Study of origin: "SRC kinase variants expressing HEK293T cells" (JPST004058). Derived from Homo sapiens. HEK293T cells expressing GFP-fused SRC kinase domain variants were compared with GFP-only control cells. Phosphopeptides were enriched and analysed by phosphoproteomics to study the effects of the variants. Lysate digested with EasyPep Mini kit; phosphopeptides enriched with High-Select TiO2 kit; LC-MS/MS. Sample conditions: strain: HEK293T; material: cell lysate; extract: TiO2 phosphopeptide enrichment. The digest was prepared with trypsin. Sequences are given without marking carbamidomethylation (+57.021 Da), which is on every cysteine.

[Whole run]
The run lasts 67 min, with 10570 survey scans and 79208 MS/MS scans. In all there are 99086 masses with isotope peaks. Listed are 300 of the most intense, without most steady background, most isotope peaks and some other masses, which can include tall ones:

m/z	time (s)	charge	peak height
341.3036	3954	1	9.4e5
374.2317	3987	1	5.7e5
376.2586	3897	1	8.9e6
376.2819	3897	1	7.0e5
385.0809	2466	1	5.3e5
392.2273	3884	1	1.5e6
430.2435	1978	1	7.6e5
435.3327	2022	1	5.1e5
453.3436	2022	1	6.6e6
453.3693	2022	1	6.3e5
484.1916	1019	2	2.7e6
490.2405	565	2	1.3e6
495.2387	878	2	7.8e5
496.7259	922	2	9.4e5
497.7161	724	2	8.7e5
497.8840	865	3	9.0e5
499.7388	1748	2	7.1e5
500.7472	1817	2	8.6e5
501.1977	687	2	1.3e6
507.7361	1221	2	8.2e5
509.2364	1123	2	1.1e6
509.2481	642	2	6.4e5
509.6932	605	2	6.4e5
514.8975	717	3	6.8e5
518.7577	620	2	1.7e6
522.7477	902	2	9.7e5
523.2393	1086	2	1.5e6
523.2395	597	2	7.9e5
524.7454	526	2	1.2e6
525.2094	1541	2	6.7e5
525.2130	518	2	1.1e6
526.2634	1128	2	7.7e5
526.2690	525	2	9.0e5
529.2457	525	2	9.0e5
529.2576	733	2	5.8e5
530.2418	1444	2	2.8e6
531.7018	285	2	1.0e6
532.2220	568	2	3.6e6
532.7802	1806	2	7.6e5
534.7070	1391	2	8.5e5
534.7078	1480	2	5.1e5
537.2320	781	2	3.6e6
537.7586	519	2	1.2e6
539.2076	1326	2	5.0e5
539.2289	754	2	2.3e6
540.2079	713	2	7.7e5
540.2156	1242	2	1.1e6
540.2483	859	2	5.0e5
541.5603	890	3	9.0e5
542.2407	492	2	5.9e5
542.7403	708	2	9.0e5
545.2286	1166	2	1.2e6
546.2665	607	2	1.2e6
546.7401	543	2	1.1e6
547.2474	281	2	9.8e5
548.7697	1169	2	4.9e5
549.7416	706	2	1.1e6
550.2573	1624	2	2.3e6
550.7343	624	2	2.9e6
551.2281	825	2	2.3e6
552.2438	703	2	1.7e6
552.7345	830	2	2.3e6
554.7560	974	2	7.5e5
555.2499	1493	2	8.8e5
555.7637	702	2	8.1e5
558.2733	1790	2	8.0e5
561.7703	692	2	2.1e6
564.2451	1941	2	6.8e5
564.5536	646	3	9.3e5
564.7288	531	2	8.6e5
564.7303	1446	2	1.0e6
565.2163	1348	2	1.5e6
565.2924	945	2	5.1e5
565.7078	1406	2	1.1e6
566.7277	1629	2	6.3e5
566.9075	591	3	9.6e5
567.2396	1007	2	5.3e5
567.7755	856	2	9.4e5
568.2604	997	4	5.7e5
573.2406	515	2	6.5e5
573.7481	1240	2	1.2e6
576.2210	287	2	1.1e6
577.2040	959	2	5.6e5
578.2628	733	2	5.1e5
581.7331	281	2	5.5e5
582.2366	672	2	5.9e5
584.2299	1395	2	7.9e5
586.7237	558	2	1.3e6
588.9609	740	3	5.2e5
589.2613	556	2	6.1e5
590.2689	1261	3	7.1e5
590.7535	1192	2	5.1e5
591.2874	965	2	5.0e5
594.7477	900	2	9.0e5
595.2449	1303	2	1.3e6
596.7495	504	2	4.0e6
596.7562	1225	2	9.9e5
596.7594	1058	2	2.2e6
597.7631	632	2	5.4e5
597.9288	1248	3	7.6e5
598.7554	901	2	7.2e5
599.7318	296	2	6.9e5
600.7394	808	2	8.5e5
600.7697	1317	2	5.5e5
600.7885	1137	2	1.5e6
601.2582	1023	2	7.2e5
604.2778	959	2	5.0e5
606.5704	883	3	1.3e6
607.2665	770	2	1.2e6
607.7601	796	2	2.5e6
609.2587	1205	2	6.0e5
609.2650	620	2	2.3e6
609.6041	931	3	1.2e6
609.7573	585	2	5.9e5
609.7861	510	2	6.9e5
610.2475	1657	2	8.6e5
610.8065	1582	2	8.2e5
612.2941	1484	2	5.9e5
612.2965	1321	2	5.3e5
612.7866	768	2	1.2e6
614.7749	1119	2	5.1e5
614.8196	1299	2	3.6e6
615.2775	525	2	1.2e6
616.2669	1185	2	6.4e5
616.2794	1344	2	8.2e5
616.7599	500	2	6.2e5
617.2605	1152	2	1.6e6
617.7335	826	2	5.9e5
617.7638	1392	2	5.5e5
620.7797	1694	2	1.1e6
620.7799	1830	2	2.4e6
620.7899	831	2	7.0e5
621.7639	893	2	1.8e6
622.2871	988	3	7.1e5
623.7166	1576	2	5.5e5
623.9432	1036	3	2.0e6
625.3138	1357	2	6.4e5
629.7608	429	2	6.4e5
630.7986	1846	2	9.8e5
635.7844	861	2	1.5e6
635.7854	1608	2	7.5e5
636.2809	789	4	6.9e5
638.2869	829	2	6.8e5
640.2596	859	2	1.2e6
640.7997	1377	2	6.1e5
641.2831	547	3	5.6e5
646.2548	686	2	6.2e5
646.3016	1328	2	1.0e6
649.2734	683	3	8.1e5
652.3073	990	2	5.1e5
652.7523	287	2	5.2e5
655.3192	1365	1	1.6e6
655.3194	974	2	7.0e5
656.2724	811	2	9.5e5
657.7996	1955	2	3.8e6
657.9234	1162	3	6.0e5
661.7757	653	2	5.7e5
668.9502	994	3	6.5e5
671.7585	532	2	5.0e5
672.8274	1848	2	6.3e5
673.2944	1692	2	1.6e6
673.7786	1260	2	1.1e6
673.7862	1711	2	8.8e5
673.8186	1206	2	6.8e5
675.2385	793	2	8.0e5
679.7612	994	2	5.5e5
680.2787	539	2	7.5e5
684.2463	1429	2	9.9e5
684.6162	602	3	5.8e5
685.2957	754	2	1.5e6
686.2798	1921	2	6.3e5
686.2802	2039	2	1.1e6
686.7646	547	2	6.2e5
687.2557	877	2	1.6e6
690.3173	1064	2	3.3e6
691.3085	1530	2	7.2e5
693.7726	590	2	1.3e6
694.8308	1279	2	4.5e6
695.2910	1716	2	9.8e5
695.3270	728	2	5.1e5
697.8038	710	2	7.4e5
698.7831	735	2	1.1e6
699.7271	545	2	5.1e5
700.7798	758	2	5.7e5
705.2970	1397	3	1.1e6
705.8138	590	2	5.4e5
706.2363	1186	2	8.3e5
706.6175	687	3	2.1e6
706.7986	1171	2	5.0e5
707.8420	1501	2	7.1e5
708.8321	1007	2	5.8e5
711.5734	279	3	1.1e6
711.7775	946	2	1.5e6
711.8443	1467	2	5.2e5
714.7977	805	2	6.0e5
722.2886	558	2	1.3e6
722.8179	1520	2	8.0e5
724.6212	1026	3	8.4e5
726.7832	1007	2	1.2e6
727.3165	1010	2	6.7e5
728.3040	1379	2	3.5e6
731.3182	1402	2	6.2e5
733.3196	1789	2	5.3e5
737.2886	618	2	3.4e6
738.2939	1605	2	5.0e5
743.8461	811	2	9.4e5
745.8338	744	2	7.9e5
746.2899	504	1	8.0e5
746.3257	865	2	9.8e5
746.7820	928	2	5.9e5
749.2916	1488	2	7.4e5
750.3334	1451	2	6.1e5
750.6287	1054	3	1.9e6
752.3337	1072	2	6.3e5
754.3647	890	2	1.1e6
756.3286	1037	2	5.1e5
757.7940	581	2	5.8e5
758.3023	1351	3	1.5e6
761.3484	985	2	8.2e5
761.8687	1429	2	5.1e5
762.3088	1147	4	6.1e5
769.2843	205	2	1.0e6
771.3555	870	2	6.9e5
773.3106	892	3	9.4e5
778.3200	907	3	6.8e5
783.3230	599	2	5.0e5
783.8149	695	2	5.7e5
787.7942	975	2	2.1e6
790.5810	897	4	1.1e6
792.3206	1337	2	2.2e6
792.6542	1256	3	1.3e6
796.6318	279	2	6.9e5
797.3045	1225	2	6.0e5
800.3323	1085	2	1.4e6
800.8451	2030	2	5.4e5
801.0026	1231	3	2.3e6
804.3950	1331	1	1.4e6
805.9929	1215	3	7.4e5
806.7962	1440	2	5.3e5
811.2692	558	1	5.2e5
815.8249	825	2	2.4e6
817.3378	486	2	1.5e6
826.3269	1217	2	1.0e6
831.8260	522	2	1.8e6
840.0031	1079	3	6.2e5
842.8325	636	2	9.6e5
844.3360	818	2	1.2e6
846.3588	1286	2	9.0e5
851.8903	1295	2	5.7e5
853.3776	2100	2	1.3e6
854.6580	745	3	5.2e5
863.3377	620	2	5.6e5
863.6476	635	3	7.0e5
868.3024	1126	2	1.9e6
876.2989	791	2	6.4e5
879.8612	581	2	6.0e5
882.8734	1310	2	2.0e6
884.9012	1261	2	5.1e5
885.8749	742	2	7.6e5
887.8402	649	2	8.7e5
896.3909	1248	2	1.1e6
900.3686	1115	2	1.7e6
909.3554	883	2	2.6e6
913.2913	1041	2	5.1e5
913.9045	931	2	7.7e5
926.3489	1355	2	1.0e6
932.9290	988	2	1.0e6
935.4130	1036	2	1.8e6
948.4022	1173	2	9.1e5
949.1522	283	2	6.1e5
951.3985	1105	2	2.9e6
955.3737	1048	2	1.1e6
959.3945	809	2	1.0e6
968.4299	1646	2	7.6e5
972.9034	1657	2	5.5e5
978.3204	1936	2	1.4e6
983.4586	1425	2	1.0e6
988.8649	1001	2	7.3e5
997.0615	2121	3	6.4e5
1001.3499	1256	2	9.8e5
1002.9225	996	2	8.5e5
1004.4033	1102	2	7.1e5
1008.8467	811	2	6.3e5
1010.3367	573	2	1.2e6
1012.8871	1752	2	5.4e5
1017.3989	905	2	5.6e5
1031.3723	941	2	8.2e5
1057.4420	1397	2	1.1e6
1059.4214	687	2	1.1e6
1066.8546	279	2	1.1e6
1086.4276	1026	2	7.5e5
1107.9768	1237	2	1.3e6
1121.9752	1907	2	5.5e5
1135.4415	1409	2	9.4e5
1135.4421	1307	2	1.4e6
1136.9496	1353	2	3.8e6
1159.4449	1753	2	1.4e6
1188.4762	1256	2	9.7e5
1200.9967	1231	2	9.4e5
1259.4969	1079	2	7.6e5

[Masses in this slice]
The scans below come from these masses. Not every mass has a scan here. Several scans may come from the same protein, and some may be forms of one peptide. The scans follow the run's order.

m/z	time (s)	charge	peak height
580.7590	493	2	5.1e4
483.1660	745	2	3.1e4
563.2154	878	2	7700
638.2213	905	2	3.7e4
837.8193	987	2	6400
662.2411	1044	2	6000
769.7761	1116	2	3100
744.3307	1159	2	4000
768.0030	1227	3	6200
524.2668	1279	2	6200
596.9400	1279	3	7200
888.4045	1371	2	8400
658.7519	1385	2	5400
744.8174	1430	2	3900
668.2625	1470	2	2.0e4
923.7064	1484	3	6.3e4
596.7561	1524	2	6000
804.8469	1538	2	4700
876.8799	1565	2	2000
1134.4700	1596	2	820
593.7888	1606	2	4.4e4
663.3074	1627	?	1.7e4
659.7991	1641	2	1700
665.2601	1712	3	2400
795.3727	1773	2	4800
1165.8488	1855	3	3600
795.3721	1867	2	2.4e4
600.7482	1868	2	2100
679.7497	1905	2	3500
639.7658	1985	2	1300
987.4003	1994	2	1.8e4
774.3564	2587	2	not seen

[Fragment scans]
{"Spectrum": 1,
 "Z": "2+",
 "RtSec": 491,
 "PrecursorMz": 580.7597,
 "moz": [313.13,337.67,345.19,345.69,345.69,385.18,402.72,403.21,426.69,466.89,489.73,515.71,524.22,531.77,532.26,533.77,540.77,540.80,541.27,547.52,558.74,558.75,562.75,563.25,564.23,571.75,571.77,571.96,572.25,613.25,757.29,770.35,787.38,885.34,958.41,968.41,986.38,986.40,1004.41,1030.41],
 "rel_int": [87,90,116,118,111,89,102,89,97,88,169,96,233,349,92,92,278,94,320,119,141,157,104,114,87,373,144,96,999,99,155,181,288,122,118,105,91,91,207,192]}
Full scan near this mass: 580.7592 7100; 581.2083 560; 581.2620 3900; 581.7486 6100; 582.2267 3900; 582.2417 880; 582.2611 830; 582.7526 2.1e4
Peptide candidates:
#1 IY(ph)DREQTR | 0.99
From: Ras GTPase-activating-like protein IQGAP1 (IQGAP1, P46940)
Assignments:
  345.19 y5++
  515.71 y7-NH3++
  524.22 y7++
  531.77 precursor-H3PO4++
  571.75 precursor-H2O++
  572.25 precursor-NH3++
  757.29 b5
  787.38 y6-NH3
  885.34 b6
  986.40 b7
  1030.41 y7-NH3

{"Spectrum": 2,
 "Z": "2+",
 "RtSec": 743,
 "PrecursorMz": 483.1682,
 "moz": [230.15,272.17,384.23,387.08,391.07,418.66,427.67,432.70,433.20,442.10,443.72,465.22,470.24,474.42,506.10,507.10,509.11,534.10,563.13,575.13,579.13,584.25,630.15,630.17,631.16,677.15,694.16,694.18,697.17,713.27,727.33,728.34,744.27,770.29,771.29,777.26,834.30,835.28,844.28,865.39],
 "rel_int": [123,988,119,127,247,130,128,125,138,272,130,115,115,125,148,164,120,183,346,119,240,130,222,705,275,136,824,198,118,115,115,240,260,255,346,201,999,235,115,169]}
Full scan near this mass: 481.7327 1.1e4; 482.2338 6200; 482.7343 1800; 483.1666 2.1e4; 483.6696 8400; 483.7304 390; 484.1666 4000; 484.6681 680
Peptide candidates:
#1 MGY(ph)M(ox)DPR | 0.98
From: Splicing factor, proline- and glutamine-rich (SFPQ, P23246)
Assignments:
  272.17 y2
  470.24 y4-CH4SO
  579.13 b4
  694.16 b5
  777.26 y5
  834.30 y6

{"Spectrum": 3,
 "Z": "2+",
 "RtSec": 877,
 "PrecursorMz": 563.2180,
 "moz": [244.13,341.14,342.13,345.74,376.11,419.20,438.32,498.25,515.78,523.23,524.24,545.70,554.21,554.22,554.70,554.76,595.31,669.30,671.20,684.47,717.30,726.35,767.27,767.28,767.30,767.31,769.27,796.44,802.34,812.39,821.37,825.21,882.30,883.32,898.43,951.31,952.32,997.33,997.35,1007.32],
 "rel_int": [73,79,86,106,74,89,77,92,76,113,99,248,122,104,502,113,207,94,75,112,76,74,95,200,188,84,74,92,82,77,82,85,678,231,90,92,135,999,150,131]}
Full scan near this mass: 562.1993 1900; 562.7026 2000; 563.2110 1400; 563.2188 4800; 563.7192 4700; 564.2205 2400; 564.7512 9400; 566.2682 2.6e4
Peptide candidates:
#1 KDDSY(ph)FDR | 0.95
From: Nuclear receptor coactivator 5 (NCOA5, Q9HCD5)
Assignments:
  244.13 b2
  341.14 b3-H2O
  342.13 b3-NH3
  419.20 y3-H2O
  554.21 precursor-H2O++
  554.70 precursor-NH3++
  767.28 y5
  882.30 y6
  951.31 b7
  997.33 y7

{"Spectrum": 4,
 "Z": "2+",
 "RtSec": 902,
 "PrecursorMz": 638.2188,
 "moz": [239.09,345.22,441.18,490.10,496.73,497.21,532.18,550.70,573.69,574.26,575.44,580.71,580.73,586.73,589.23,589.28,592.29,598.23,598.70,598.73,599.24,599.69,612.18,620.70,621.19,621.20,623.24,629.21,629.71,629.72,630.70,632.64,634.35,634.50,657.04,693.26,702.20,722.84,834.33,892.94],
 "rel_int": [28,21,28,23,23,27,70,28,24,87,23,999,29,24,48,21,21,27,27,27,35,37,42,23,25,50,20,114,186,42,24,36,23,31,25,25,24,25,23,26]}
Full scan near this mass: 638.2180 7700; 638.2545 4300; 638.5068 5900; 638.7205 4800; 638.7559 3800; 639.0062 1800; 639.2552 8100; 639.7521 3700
Peptide candidates:
#1 DPMY(ph)DRY(ph)R | 0.85
From: Nuclear receptor coactivator 5 (NCOA5, Q9HCD5)
Assignments:
  532.18 y6++
  574.26 y3
  580.71 y7++
  589.23 precursor-H3PO4++
  629.21 precursor-H2O++
  629.71 precursor-NH3++
  702.20 b5

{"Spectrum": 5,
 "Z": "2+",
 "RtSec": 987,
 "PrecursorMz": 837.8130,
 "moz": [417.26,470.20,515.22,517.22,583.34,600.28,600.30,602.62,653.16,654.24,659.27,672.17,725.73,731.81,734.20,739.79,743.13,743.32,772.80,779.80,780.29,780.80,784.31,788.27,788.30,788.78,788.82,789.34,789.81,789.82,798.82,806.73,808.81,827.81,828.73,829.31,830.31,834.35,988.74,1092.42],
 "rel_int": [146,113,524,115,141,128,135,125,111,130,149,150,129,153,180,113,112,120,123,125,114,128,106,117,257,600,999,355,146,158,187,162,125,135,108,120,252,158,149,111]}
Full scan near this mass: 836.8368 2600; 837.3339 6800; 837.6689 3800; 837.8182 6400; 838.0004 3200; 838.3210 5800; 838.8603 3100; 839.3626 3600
Peptide candidates:
#1 DQRDPMY(ph)DRY(ph)R | 0.90
From: Nuclear receptor coactivator 5 (NCOA5, Q9HCD5)
Assignments:
  515.22 b4
  743.32 b6
  780.29 y10++
  780.80 y10++ iso1
  788.82 precursor-H3PO4++
  829.31 precursor-NH3++

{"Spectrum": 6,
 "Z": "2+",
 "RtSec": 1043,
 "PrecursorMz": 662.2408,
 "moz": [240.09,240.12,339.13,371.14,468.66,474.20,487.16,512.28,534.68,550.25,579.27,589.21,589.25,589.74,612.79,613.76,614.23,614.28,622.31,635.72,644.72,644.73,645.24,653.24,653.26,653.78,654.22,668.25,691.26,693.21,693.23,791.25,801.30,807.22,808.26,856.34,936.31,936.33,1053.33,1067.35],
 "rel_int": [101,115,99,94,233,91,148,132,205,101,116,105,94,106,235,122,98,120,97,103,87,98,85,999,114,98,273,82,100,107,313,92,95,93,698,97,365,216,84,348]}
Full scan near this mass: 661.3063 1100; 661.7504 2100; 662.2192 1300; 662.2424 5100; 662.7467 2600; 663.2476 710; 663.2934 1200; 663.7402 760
Peptide candidates:
#1 QQMGADGMY(ph)DK | 0.90
From: Paired box protein Pax-6 (PAX6, P26367)
Assignments:
  240.09 b2-NH3
  371.14 b3-NH3
  468.66 y8++
  487.16 y3-H2O
  589.21 y10-H2O++
  614.23 b6-NH3
  653.24 precursor-H2O++
  693.23 y5
  791.25 y6-NH3
  801.30 b8-H2O
  808.26 y6
  936.31 y8
  1067.35 y9

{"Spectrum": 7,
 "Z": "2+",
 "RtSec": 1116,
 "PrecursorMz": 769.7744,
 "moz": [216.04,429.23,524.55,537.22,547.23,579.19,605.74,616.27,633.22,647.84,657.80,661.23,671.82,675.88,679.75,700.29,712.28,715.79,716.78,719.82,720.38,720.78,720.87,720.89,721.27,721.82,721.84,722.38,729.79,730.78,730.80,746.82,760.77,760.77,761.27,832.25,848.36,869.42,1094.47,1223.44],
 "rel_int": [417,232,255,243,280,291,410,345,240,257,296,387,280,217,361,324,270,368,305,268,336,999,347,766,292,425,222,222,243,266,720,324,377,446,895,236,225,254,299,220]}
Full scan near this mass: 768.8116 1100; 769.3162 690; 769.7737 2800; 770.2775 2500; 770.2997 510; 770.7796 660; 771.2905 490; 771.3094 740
Peptide candidates:
#1 YS(ph)DMSSVY(ph)RDR | 0.25
#2 YS(ph)DMSS(ph)VYRDR | 0.15
#3 YS(ph)DMS(ph)SVYRDR | 0.10
Localization is not certain.
From: BMP-2-inducible protein kinase (BMP2K, Q9NSY1), if the peptide is right
Assignments (best match):
  547.23 y8++
  720.78 precursor-H3PO4++
  760.77 precursor-H2O++
  761.27 precursor-NH3++
  832.25 b7-H2O

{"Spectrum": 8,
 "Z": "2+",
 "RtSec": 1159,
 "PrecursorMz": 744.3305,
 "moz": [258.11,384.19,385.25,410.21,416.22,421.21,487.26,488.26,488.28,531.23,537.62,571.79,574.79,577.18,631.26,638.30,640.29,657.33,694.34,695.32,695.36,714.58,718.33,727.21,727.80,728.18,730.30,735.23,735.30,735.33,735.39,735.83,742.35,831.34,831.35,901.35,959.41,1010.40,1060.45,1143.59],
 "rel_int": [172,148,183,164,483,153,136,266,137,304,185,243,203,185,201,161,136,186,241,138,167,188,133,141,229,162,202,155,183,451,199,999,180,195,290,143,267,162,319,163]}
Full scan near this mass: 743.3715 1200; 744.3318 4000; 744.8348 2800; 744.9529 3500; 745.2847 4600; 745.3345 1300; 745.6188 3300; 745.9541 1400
Peptide candidates:
#1 QEGLTQTY(ph)APSGR | 0.98
From: Endoribonuclease ZC3H12A (ZC3H12A, Q5D1E8)
Assignments:
  410.21 b4-H2O
  416.22 y4
  487.26 y5
  640.29 b6-NH3
  657.33 b6
  730.30 y6
  735.33 precursor-H2O++
  735.83 precursor-NH3++
  831.34 y7
  959.41 y8
  1060.45 y9

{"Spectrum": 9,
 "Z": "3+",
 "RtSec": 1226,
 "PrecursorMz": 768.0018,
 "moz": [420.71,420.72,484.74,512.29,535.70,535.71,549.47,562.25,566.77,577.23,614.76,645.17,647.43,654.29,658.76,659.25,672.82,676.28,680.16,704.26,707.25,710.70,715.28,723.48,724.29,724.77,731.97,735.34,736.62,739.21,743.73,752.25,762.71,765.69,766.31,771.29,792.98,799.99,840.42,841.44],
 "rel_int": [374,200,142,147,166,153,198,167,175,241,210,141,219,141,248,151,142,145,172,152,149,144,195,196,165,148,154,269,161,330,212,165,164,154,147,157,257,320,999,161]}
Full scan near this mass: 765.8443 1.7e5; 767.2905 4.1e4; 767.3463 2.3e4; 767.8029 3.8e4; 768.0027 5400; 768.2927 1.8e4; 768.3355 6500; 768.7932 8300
Peptide candidates:
#1 RAGS(ph)SGNSCITYQPSVSGEHK | 0.15
#2 RAGSS(ph)GNSCITYQPSVSGEHK | 0.15
#3 RAGSSGNS(ph)CITYQPSVSGEHK | 0.10
#4 RAGSSGNSCITY(ph)QPSVSGEHK | 0.10
Localization is not certain.
From: Phosphatidylinositol 4-phosphate 5-kinase type-1 alpha (PIP5K1A, Q99755), if the peptide is right
Assignments (best match):
  420.71 y8++
  484.74 y9++
  535.70 b10++
  577.23 b11-H2O++
  658.76 b12-H2O++
  659.25 b12-NH3++
  735.34 precursor-H3PO4+++
  840.42 y8

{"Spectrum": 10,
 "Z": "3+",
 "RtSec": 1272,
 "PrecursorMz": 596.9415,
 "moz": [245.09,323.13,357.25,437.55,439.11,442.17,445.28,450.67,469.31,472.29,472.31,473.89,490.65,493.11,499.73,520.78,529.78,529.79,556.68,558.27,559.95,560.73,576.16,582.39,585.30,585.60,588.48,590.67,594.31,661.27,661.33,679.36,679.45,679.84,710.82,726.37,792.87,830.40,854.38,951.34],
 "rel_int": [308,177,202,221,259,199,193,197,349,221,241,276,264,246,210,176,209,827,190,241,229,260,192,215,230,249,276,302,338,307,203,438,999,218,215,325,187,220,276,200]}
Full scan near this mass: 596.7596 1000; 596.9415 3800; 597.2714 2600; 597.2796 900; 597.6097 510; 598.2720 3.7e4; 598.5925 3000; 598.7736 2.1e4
Peptide candidates:
#1 EGEDGDQPTT(ph)PPKPLK | 0.65
#2 EGEDGDQPT(ph)TPPKPLK | 0.25
Localization is not certain.
From: DNA ligase 1 (LIG1, P18858)
Assignments (best match):
  357.25 y3
  520.78 y9-H2O++
  529.79 y9++
  582.39 y5
  585.30 y10-NH3++
  679.45 y6
  679.84 y12++
  792.87 y14-H2O++
  830.40 y15++

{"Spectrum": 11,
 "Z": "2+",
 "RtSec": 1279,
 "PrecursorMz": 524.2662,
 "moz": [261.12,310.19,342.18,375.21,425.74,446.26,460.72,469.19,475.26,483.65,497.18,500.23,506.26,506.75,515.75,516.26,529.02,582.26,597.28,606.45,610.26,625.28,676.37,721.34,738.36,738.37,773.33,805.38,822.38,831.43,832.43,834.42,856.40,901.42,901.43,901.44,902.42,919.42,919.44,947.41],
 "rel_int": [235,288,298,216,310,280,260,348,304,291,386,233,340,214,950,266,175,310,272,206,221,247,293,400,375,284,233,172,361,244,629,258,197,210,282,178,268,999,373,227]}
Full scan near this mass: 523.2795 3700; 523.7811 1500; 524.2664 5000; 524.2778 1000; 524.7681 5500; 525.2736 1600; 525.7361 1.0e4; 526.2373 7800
Peptide candidates:
#1 KPY(ph)GVLYK | 0.99
From: Ribosome production factor 2 homolog (RPF2, Q9H7B2)
Assignments:
  469.19 b3
  497.18 internal PY(ph)GV
  515.75 precursor-NH3++
  597.28 a5
  625.28 b5
  721.34 b6-NH3
  738.36 b6
  773.33 internal PY(ph)GVLY
  822.38 y6
  901.42 b7
  902.42 y7-NH3
  919.42 y7

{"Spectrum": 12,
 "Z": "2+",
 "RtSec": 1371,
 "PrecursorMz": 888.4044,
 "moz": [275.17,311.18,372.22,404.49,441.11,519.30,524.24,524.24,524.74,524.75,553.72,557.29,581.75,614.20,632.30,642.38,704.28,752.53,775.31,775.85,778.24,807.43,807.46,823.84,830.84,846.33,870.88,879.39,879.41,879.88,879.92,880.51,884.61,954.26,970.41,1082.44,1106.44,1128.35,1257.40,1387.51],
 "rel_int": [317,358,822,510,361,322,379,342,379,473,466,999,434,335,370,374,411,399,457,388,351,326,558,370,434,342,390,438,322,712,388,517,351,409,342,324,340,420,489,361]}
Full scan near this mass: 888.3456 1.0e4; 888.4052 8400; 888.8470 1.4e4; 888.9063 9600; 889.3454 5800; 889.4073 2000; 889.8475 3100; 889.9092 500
Peptide candidates:
#1 LISQDIHSNTY(ph)NYK | 0.35
#2 LISQDIHS(ph)NTYNYK | 0.30
#3 LISQDIHSNTYNY(ph)K | 0.20
Localization is not certain.
From: 60S ribosomal export protein NMD3 (NMD3, Q96D46)
Assignments (best match):
  553.72 y8++
  557.29 b5
  775.31 y12++
  807.43 b7
  879.39 precursor-H2O++
  879.88 precursor-NH3++
  1106.44 y8

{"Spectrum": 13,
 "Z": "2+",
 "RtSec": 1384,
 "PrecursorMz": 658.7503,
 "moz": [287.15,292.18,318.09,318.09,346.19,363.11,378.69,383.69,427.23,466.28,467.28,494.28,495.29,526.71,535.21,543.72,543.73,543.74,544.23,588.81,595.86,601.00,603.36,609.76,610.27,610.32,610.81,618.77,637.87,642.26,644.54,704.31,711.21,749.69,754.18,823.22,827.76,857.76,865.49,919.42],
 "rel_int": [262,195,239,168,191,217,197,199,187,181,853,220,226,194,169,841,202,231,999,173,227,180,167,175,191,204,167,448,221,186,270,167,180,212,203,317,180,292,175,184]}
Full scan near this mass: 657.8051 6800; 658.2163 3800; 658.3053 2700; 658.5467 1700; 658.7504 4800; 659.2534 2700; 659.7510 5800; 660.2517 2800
Peptide candidates:
#1 DDSY(ph)FDRYR | 0.95
From: Nuclear receptor coactivator 5 (NCOA5, Q9HCD5)
Assignments:
  318.09 b3
  378.69 y5++
  494.28 y3
  535.21 y7-NH3++
  543.72 y7++
  544.23 y7++ iso1
  609.76 precursor-H3PO4++
  823.22 b6

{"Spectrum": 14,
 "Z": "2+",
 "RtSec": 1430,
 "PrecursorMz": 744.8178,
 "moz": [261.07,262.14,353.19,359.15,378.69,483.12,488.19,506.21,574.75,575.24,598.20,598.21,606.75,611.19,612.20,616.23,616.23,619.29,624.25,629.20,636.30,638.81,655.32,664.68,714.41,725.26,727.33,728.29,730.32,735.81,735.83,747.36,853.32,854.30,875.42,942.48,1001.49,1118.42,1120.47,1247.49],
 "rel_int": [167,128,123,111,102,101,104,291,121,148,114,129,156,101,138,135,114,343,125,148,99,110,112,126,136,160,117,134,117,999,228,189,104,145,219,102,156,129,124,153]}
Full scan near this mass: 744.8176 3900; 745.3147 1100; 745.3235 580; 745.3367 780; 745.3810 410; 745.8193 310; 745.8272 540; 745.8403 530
Peptide candidates:
#1 QLEY(ph)QQLEDDK | 0.99
From: Band 4.1-like protein 3 (EPB41L3, Q9Y2J2)
Assignments:
  262.14 y2
  353.19 b3-H2O
  359.15 y3-H2O
  488.19 y4-H2O
  506.21 y4
  619.29 y5
  624.25 y9++
  629.20 internal EY(ph)QQ
  725.26 b5-NH3
  730.32 y6-NH3
  735.81 precursor-H2O++
  747.36 y6
  853.32 b6-NH3
  875.42 y7
  1247.49 y9

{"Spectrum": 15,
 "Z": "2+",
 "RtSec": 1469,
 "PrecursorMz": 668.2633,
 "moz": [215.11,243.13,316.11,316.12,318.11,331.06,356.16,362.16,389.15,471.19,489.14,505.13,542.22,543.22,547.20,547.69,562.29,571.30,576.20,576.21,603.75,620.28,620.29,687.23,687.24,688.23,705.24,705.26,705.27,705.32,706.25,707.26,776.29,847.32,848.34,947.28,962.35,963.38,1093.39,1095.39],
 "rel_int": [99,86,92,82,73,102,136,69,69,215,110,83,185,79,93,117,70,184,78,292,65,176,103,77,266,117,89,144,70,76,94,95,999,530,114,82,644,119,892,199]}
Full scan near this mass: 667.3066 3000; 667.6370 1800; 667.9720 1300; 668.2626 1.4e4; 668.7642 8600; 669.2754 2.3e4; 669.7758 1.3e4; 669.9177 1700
Peptide candidates:
#1 EIMDAAEDY(ph)AK | 0.99
From: Aspartate--tRNA ligase, cytoplasmic (DARS1, P14868)
Assignments:
  243.13 b2
  356.16 b3-H2O
  389.15 internal MDAA
  471.19 b4-H2O
  542.22 b5-H2O
  547.20 y9++
  547.69 y9++ iso1
  576.21 y4
  603.75 y10++
  687.24 y5-H2O
  688.23 y5-NH3
  705.26 y5
  776.29 y6
  847.32 y7
  962.35 y8
  1093.39 y9

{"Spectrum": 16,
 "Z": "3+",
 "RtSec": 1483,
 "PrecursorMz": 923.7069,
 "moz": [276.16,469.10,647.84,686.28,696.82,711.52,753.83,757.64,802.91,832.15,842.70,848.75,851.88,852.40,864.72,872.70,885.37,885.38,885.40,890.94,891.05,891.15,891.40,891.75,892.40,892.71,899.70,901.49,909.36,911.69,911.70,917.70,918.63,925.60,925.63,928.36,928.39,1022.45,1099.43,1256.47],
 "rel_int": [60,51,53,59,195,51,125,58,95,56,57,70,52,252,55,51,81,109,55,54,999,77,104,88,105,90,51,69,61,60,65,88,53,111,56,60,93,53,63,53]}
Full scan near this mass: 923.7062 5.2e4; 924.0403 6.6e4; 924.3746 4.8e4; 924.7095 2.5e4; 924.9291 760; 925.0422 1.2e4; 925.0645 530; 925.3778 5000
Peptide candidates:
#1 TRS(ph)WDSSS(ph)PVDRPEPEAAS(ph)PTTR | 0.15
#2 TRSWDS(ph)SS(ph)PVDRPEPEAAS(ph)PTTR | 0.15
#3 TRSWDSS(ph)S(ph)PVDRPEPEAAS(ph)PTTR | 0.10
Localization is not certain.
From: Zinc finger C3HC-type protein 1 (ZC3HC1, Q86WB0), if the peptide is right
Assignments (best match):
  276.16 y2
  753.83 y13++
  802.91 y15-H3PO4++
  851.88 y15++
  891.05 precursor-H3PO4+++
  917.70 precursor-H2O+++
  1099.43 b19-H3PO4++
  1256.47 y21++

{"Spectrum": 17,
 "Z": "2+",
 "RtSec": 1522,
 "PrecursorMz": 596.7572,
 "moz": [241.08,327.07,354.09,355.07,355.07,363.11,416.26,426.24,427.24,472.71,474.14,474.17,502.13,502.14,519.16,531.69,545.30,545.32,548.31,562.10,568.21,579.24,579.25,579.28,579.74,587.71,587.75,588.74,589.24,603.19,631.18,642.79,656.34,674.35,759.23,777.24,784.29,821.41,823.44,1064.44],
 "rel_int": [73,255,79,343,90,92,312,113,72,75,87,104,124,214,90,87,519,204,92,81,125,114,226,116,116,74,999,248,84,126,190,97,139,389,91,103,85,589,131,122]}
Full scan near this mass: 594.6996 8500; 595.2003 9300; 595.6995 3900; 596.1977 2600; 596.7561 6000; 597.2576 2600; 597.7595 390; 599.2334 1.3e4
Peptide candidates:
#1 QY(ph)FEEIQR | 0.99
From: Nuclear receptor coactivator 5 (NCOA5, Q9HCD5)
Assignments:
  354.09 b2-H2O
  355.07 b2-NH3
  416.26 y3
  502.13 b3-NH3
  519.16 b3
  545.30 y4
  587.75 precursor-H2O++
  631.18 b4-NH3
  656.34 y5-H2O
  674.35 y5
  759.23 b5-H2O
  777.24 b5
  821.41 y6
  1064.44 y7

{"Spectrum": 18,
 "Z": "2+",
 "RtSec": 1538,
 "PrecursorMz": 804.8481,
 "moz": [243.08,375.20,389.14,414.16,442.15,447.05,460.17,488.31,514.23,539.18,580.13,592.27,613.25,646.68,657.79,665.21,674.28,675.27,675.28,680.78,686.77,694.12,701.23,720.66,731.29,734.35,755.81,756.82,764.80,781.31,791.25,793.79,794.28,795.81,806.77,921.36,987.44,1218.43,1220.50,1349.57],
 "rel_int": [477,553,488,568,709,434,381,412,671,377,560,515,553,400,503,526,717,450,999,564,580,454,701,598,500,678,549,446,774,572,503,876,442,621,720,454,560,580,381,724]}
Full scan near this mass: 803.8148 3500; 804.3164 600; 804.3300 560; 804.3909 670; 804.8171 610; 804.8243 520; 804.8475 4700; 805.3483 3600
Peptide candidates:
#1 VCEATY(ph)DTTLVEK | 0.75
#2 VCEAT(ph)YDTTLVEK | 0.10
Localization is not certain.
From: Protein tyrosine phosphatase type IVA 1 (PTP4A1, Q93096)
Assignments (best match):
  389.14 b3
  488.31 y4
  1349.57 y11

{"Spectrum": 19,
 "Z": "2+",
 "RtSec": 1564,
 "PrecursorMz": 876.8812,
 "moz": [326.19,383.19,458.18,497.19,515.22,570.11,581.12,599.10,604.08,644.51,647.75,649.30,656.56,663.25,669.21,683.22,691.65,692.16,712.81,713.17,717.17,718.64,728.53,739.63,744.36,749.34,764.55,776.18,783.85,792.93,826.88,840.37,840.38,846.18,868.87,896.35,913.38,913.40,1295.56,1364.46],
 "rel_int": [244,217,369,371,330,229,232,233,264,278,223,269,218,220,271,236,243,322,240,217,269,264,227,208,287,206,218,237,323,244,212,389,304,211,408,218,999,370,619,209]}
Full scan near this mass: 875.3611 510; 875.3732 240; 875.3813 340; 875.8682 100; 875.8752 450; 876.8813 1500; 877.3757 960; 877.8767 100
Peptide candidates:
#1 EGAAEGPLDPSGY(ph)NPAK | 0.85
From: DNA ligase 1 (LIG1, P18858)
Assignments:
  458.18 b5
  497.19 b6-H2O
  515.22 b6
  712.81 y13++
  783.85 y15++
  840.38 b9
  896.35 y8-NH3
  913.38 y8
  1295.56 y12

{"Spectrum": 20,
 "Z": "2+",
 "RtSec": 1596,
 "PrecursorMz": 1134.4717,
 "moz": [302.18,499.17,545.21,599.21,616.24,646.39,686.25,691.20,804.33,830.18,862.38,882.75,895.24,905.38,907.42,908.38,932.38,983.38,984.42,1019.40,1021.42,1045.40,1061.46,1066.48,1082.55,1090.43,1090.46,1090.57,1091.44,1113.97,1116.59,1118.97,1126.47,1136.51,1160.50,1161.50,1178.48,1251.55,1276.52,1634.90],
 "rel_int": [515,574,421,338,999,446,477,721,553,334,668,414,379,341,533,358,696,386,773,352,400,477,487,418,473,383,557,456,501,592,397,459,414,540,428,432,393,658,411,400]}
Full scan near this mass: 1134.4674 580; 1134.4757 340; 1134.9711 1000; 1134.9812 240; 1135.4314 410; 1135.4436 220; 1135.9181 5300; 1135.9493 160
Peptide candidates:
#1 DWENASTTSSVASGTEY(ph)TGPK | 0.90
From: Calmodulin-regulated spectrin-associated protein 2 (CAMSAP2, Q08AD1)
Assignments:
  599.21 b5-NH3
  616.24 b5
  686.25 b6-NH3
  804.33 b7
  862.38 y17++
  905.38 b8
  932.38 y8
  1019.40 y9
  1090.43 y10
  1160.50 b11-H2O
  1161.50 b11-H2O iso1
  1178.48 b11
  1276.52 y12

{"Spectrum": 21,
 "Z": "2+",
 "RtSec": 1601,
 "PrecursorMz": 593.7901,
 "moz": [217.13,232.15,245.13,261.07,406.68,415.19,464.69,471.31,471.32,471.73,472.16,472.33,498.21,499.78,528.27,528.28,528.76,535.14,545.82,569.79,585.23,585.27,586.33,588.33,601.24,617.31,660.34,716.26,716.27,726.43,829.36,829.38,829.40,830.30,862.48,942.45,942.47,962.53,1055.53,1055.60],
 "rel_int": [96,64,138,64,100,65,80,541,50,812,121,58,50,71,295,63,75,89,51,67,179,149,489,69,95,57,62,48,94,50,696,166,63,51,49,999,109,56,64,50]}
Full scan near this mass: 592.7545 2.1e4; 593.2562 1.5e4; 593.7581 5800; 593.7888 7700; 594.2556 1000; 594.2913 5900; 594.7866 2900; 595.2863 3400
Peptide candidates:
#1 MLIY(ph)DPAKR | 0.99
From: Cyclin-dependent kinase 1 (CDK1, P06493)
Assignments:
  217.13 a2
  245.13 b2
  415.19 y6++
  471.31 y4
  471.73 y7++
  528.27 y8++
  585.23 internal LIY(ph)D
  585.27 precursor-NH3++
  586.33 y5
  601.24 b4
  716.27 b5
  829.36 y6
  942.45 y7
  1055.53 y8

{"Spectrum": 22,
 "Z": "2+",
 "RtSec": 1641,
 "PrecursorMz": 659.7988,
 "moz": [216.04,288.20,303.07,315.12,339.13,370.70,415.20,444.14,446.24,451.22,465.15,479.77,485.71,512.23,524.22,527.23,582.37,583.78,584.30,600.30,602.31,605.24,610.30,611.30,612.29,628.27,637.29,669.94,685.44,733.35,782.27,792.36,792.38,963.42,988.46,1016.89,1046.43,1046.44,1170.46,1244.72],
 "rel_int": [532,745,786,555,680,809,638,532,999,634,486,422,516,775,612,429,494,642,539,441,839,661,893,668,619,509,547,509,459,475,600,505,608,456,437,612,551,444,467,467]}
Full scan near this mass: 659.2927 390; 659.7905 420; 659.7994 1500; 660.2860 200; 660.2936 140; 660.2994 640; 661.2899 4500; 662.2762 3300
Peptide candidates:
#1 LAY(ph)VTCQDLR | 0.85
From: Transcription factor E2F1 (E2F1, Q01094)
Assignments:
  216.04 Imm-Y(ph)
  288.20 y2
  527.23 b4
  628.27 b5
  792.36 y6

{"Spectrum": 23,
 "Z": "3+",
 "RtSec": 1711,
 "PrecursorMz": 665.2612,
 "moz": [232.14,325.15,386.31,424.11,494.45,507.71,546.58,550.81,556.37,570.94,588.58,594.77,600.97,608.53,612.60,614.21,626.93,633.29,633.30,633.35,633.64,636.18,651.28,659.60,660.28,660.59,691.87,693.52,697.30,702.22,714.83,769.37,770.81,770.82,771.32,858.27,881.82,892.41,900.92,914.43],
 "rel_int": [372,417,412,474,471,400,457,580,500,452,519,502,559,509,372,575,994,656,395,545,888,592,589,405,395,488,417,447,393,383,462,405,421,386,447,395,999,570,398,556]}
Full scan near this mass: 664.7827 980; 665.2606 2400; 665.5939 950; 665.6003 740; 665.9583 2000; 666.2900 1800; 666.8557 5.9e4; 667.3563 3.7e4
Peptide candidates:
#1 DDSY(ph)FDRYRDSFDGR | 0.35
#2 DDSYFDRY(ph)RDSFDGR | 0.20
#3 DDSYFDRYRDS(ph)FDGR | 0.05
Localization is not certain.
From: Nuclear receptor coactivator 5 (NCOA5, Q9HCD5), if the peptide is right
Assignments (best match):
  232.14 y2
  588.58 y13+++
  881.82 b13++

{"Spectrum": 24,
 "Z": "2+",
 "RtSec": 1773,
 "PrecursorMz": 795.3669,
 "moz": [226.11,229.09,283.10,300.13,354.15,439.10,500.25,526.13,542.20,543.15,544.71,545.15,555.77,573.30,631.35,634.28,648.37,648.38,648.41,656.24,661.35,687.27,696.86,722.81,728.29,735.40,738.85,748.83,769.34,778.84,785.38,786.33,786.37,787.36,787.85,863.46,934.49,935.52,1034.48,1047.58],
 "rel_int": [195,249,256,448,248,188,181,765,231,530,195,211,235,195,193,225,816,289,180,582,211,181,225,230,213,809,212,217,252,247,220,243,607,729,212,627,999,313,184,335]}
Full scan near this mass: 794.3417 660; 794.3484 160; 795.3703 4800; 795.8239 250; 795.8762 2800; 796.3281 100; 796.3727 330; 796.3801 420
Peptide candidates:
#1 NNAY(ph)LAQSPQLYK | 0.90
From: Aspartate--tRNA ligase, cytoplasmic (DARS1, P14868)
Assignments:
  229.09 b2
  283.10 b3-NH3
  300.13 b3
  526.13 b4-NH3
  542.20 internal NAY(ph)L
  543.15 b4
  631.35 y5-NH3
  648.37 y5
  656.24 b5
  735.40 y6
  786.37 precursor-H2O++
  863.46 y7
  934.49 y8
  1047.58 y9

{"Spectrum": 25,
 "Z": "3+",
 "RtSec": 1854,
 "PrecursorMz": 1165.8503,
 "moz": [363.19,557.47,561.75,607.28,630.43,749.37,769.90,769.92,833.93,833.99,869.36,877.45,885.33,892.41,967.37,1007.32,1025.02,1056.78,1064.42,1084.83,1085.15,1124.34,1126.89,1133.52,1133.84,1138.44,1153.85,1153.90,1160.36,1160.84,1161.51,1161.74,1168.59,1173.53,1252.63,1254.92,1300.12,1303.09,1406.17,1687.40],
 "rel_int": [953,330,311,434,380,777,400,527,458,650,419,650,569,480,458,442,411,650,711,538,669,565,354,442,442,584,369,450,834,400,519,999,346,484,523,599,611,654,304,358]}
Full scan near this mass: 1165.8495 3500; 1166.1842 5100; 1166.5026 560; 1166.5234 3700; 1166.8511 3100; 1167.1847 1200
Peptide candidates:
#1 DQPDGSSLS(ph)PAQS(ph)PSQSQPPAASSLREPGLESK | 0.25
#2 DQPDGSS(ph)LSPAQS(ph)PSQSQPPAASSLREPGLESK | 0.10
#3 DQPDGS(ph)SLSPAQS(ph)PSQSQPPAASSLREPGLESK | 0.10
Localization is not certain.
From: Myosin phosphatase Rho-interacting protein (MPRIP, Q6WCQ1), if the peptide is right
Assignments (best match):
  363.19 y3
  769.92 y15++
  833.93 y16++
  869.36 b9-H3PO4
  877.45 y17++
  1025.02 y20-NH3++

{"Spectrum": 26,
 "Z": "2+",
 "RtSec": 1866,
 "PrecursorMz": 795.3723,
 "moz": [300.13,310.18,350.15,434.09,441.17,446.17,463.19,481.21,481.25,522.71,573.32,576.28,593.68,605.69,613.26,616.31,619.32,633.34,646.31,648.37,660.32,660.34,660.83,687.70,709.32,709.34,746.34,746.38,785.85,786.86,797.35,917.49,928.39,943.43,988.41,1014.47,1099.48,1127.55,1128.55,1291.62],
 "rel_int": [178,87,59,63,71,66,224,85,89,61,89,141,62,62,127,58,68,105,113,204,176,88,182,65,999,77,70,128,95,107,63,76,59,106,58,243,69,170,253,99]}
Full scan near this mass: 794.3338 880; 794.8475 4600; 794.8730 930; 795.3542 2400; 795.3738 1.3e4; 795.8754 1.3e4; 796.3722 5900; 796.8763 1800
Peptide candidates:
#1 NNAYLAQS(ph)PQLYK | 0.99
From: Aspartate--tRNA ligase, cytoplasmic (DARS1, P14868)
Assignments:
  300.13 b3
  310.18 y2
  446.17 b4-NH3
  463.19 b4
  576.28 b5
  648.37 y5
  746.38 precursor-H3PO4++
  786.86 precursor-NH3++
  797.35 y6-H2O
  943.43 y7
  1014.47 y8
  1127.55 y9

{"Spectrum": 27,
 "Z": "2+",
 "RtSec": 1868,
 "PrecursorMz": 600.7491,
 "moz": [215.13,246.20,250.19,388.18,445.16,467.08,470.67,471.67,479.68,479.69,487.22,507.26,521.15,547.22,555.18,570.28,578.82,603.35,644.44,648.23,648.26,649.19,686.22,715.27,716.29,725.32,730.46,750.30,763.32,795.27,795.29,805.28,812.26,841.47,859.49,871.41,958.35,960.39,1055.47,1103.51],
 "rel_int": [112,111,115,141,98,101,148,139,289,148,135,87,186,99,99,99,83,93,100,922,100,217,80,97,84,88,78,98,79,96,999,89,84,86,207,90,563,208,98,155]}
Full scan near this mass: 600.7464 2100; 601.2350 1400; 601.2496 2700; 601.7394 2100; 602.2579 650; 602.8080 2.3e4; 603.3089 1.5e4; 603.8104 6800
Peptide candidates:
#1 ELYFY(ph)EEK | 0.90
From: Transcription initiation factor TFIID subunit 6 (TAF6, P49848)
Assignments:
  388.18 b3-H2O
  470.67 y6-H2O++
  479.68 y6++
  648.23 y4
  649.19 internal FY(ph)EE
  795.29 y5
  958.35 y6

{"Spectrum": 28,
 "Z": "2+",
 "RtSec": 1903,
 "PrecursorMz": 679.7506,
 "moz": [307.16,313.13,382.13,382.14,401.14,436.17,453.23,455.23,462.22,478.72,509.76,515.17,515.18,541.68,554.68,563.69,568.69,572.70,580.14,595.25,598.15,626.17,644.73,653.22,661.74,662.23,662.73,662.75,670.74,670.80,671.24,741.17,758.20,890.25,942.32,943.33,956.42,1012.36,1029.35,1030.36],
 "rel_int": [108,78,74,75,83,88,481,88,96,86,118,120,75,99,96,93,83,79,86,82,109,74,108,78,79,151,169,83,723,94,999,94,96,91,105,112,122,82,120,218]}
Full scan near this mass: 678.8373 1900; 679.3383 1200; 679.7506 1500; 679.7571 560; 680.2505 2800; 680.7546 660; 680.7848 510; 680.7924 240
Peptide candidates:
#1 QSNSY(ph)DMFMR | 0.90
From: Aspartate--tRNA ligase, cytoplasmic (DARS1, P14868)
Assignments:
  453.23 y3
  515.18 y7++
  563.69 y8-NH3++
  670.74 precursor-H2O++
  671.24 precursor-NH3++
  758.20 b6-NH3
  942.32 y6
  943.33 y6 iso1
  1029.35 y7

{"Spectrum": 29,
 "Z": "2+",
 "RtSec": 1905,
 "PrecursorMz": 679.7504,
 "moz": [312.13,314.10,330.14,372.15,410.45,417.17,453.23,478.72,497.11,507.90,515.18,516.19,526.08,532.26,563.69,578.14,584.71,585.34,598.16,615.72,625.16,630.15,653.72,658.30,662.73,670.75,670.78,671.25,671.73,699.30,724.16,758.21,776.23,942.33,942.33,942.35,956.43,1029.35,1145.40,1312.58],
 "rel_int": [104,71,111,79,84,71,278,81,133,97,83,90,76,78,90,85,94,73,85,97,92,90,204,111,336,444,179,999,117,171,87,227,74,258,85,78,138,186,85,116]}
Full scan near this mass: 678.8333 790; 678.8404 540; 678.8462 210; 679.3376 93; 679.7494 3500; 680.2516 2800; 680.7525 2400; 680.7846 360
Same precursor as scan 28 and at about the same time. The peaks in common include scan 28's y3, y6, y7 and y7++.
Peptide candidates:
#1 QSNSY(ph)DMFMR | 0.99
From: Aspartate--tRNA ligase, cytoplasmic (DARS1, P14868)
Assignments:
  312.13 b3-H2O
  330.14 b3
  417.17 b4
  453.23 y3
  515.18 y7++
  563.69 y8-NH3++
  615.72 y9++
  670.75 precursor-H2O++
  699.30 y5
  758.21 b6-NH3
  942.33 y6
  1029.35 y7

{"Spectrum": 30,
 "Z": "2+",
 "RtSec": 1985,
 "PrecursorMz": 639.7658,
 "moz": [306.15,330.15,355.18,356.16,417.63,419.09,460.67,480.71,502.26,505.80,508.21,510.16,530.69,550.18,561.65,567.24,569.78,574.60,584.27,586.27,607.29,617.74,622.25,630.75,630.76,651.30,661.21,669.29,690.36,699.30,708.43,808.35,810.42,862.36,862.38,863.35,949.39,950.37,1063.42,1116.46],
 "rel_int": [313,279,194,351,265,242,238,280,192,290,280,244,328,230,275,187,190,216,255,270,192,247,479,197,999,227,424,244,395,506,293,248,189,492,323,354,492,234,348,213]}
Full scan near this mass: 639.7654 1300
Compared with scan 29, this peptide measures about 79.97 Da lighter. Shared peaks include that scan's b3 and y5. Moved by the same mass: that scan's y6 to 862.36, y7 to 949.39.
Peptide candidates:
#1 QSNSYDMFMR | 0.99
From: Aspartate--tRNA ligase, cytoplasmic (DARS1, P14868)
Assignments:
  306.15 y2
  330.15 b3
  567.24 y4-NH3
  584.27 y4
  630.76 precursor-H2O++
  699.30 y5
  862.36 y6
  949.39 y7
  1063.42 y8

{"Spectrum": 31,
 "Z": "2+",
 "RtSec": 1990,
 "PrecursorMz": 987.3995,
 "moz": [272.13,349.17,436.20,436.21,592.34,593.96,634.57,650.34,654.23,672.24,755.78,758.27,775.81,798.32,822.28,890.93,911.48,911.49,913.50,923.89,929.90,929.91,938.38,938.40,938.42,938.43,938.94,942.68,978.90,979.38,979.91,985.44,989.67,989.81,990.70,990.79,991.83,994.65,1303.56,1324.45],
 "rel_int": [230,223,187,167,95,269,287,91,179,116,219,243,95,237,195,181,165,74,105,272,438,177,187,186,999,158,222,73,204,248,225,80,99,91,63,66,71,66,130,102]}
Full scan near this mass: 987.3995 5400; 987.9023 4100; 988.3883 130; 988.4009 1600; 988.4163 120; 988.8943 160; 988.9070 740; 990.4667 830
Peptide candidates:
#1 RDSQS(ph)S(ph)NEFLTISDSK | 0.35
#2 RDS(ph)QSS(ph)NEFLTISDSK | 0.35
#3 RDS(ph)QS(ph)SNEFLTISDSK | 0.20
Localization is not certain.
From: BMP-2-inducible protein kinase (BMP2K, Q9NSY1)
Assignments (best match):
  272.13 b2
  349.17 y3
  436.20 y4
  650.34 y6
  654.23 b5
  938.40 precursor-H3PO4++
  1324.45 b10

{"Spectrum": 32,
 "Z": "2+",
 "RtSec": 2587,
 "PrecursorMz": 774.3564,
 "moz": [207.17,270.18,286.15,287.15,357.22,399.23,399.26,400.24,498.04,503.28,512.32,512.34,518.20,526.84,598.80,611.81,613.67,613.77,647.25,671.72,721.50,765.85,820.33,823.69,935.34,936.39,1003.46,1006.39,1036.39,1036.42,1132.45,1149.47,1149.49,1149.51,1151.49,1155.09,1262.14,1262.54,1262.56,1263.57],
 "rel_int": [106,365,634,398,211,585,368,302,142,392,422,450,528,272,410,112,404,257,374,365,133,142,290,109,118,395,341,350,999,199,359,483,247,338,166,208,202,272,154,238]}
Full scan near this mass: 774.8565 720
Peptide candidates:
#1 VWILTDDSDIY(ph)K | 0.90
From: WD repeat-containing protein 75 (WDR75, Q8IWA0)
Assignments:
  286.15 b2
  512.32 b4
  765.85 precursor-NH3++
  935.34 y7
  1036.39 y8
  1132.45 y9-NH3
  1149.47 y9
  1262.56 y10
  1263.57 y10 iso1

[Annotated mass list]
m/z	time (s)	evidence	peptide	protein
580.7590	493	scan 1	IY(ph)DREQTR	IQGAP1
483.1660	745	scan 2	MGY(ph)M(ox)DPR	SFPQ
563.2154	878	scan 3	KDDSY(ph)FDR	NCOA5
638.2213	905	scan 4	DPMY(ph)DRY(ph)R	NCOA5
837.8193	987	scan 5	DQRDPMY(ph)DRY(ph)R	NCOA5
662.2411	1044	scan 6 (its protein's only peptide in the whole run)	QQMGADGMY(ph)DK	PAX6 (rests on one peptide)
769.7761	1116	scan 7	YS(ph)DMSSVY(ph)RDR (only a guess)	BMP2K, if the peptide is right
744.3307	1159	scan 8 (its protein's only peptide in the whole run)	QEGLTQTY(ph)APSGR	ZC3H12A (rests on one peptide)
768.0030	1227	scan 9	RAGS(ph)SGNSCITYQPSVSGEHK (only a guess)	PIP5K1A, if the peptide is right
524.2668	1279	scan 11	KPY(ph)GVLYK	RPF2
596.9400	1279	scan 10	EGEDGDQPTT(ph)PPKPLK (site uncertain)	LIG1
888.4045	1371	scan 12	LISQDIHSNTY(ph)NYK (site uncertain)	NMD3
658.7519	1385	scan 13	DDSY(ph)FDRYR	NCOA5
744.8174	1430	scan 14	QLEY(ph)QQLEDDK	EPB41L3
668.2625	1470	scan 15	EIMDAAEDY(ph)AK	DARS1
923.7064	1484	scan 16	TRS(ph)WDSSS(ph)PVDRPEPEAAS(ph)PTTR (only a guess)	ZC3HC1, if the peptide is right
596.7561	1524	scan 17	QY(ph)FEEIQR	NCOA5
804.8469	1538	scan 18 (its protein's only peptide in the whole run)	VCEATY(ph)DTTLVEK (site uncertain)	PTP4A1 (rests on one peptide)
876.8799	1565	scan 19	EGAAEGPLDPSGY(ph)NPAK	LIG1
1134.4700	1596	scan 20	DWENASTTSSVASGTEY(ph)TGPK	CAMSAP2
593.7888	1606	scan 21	MLIY(ph)DPAKR	CDK1
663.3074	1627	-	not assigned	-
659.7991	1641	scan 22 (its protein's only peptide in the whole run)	LAY(ph)VTCQDLR	E2F1 (rests on one peptide)
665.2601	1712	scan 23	DDSY(ph)FDRYRDSFDGR (only a guess)	NCOA5, if the peptide is right
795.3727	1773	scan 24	NNAY(ph)LAQSPQLYK	DARS1
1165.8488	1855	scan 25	DQPDGSSLS(ph)PAQS(ph)PSQSQPPAASSLREPGLESK (only a guess)	MPRIP, if the peptide is right
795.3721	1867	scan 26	NNAYLAQS(ph)PQLYK	DARS1
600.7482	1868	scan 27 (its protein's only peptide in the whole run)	ELYFY(ph)EEK	TAF6 (rests on one peptide)
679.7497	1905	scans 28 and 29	QSNSY(ph)DMFMR	DARS1
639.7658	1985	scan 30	QSNSYDMFMR	DARS1
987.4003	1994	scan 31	RDSQS(ph)S(ph)NEFLTISDSK (site uncertain)	BMP2K
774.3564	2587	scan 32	VWILTDDSDIY(ph)K	WDR75

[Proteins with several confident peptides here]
- Scans 3, 4, 5, 13 and 17: 5 peptides of Nuclear receptor coactivator 5 (NCOA5, Q9HCD5). These scans cover residues 101-111, 140-149 and 183-190 of its 579 residues. Scan 23 may belong here too.
- Scans 10 and 19: 2 peptides of DNA ligase 1 (LIG1, P18858). These scans cover residues 174-189 and 254-270 of its 919 residues.
- Scans 15, 24, 26, 28, 29 and 30: 3 peptides of Aspartate--tRNA ligase, cytoplasmic (DARS1, P14868). These scans cover residues 16-26, 242-254 and 412-421 of its 501 residues.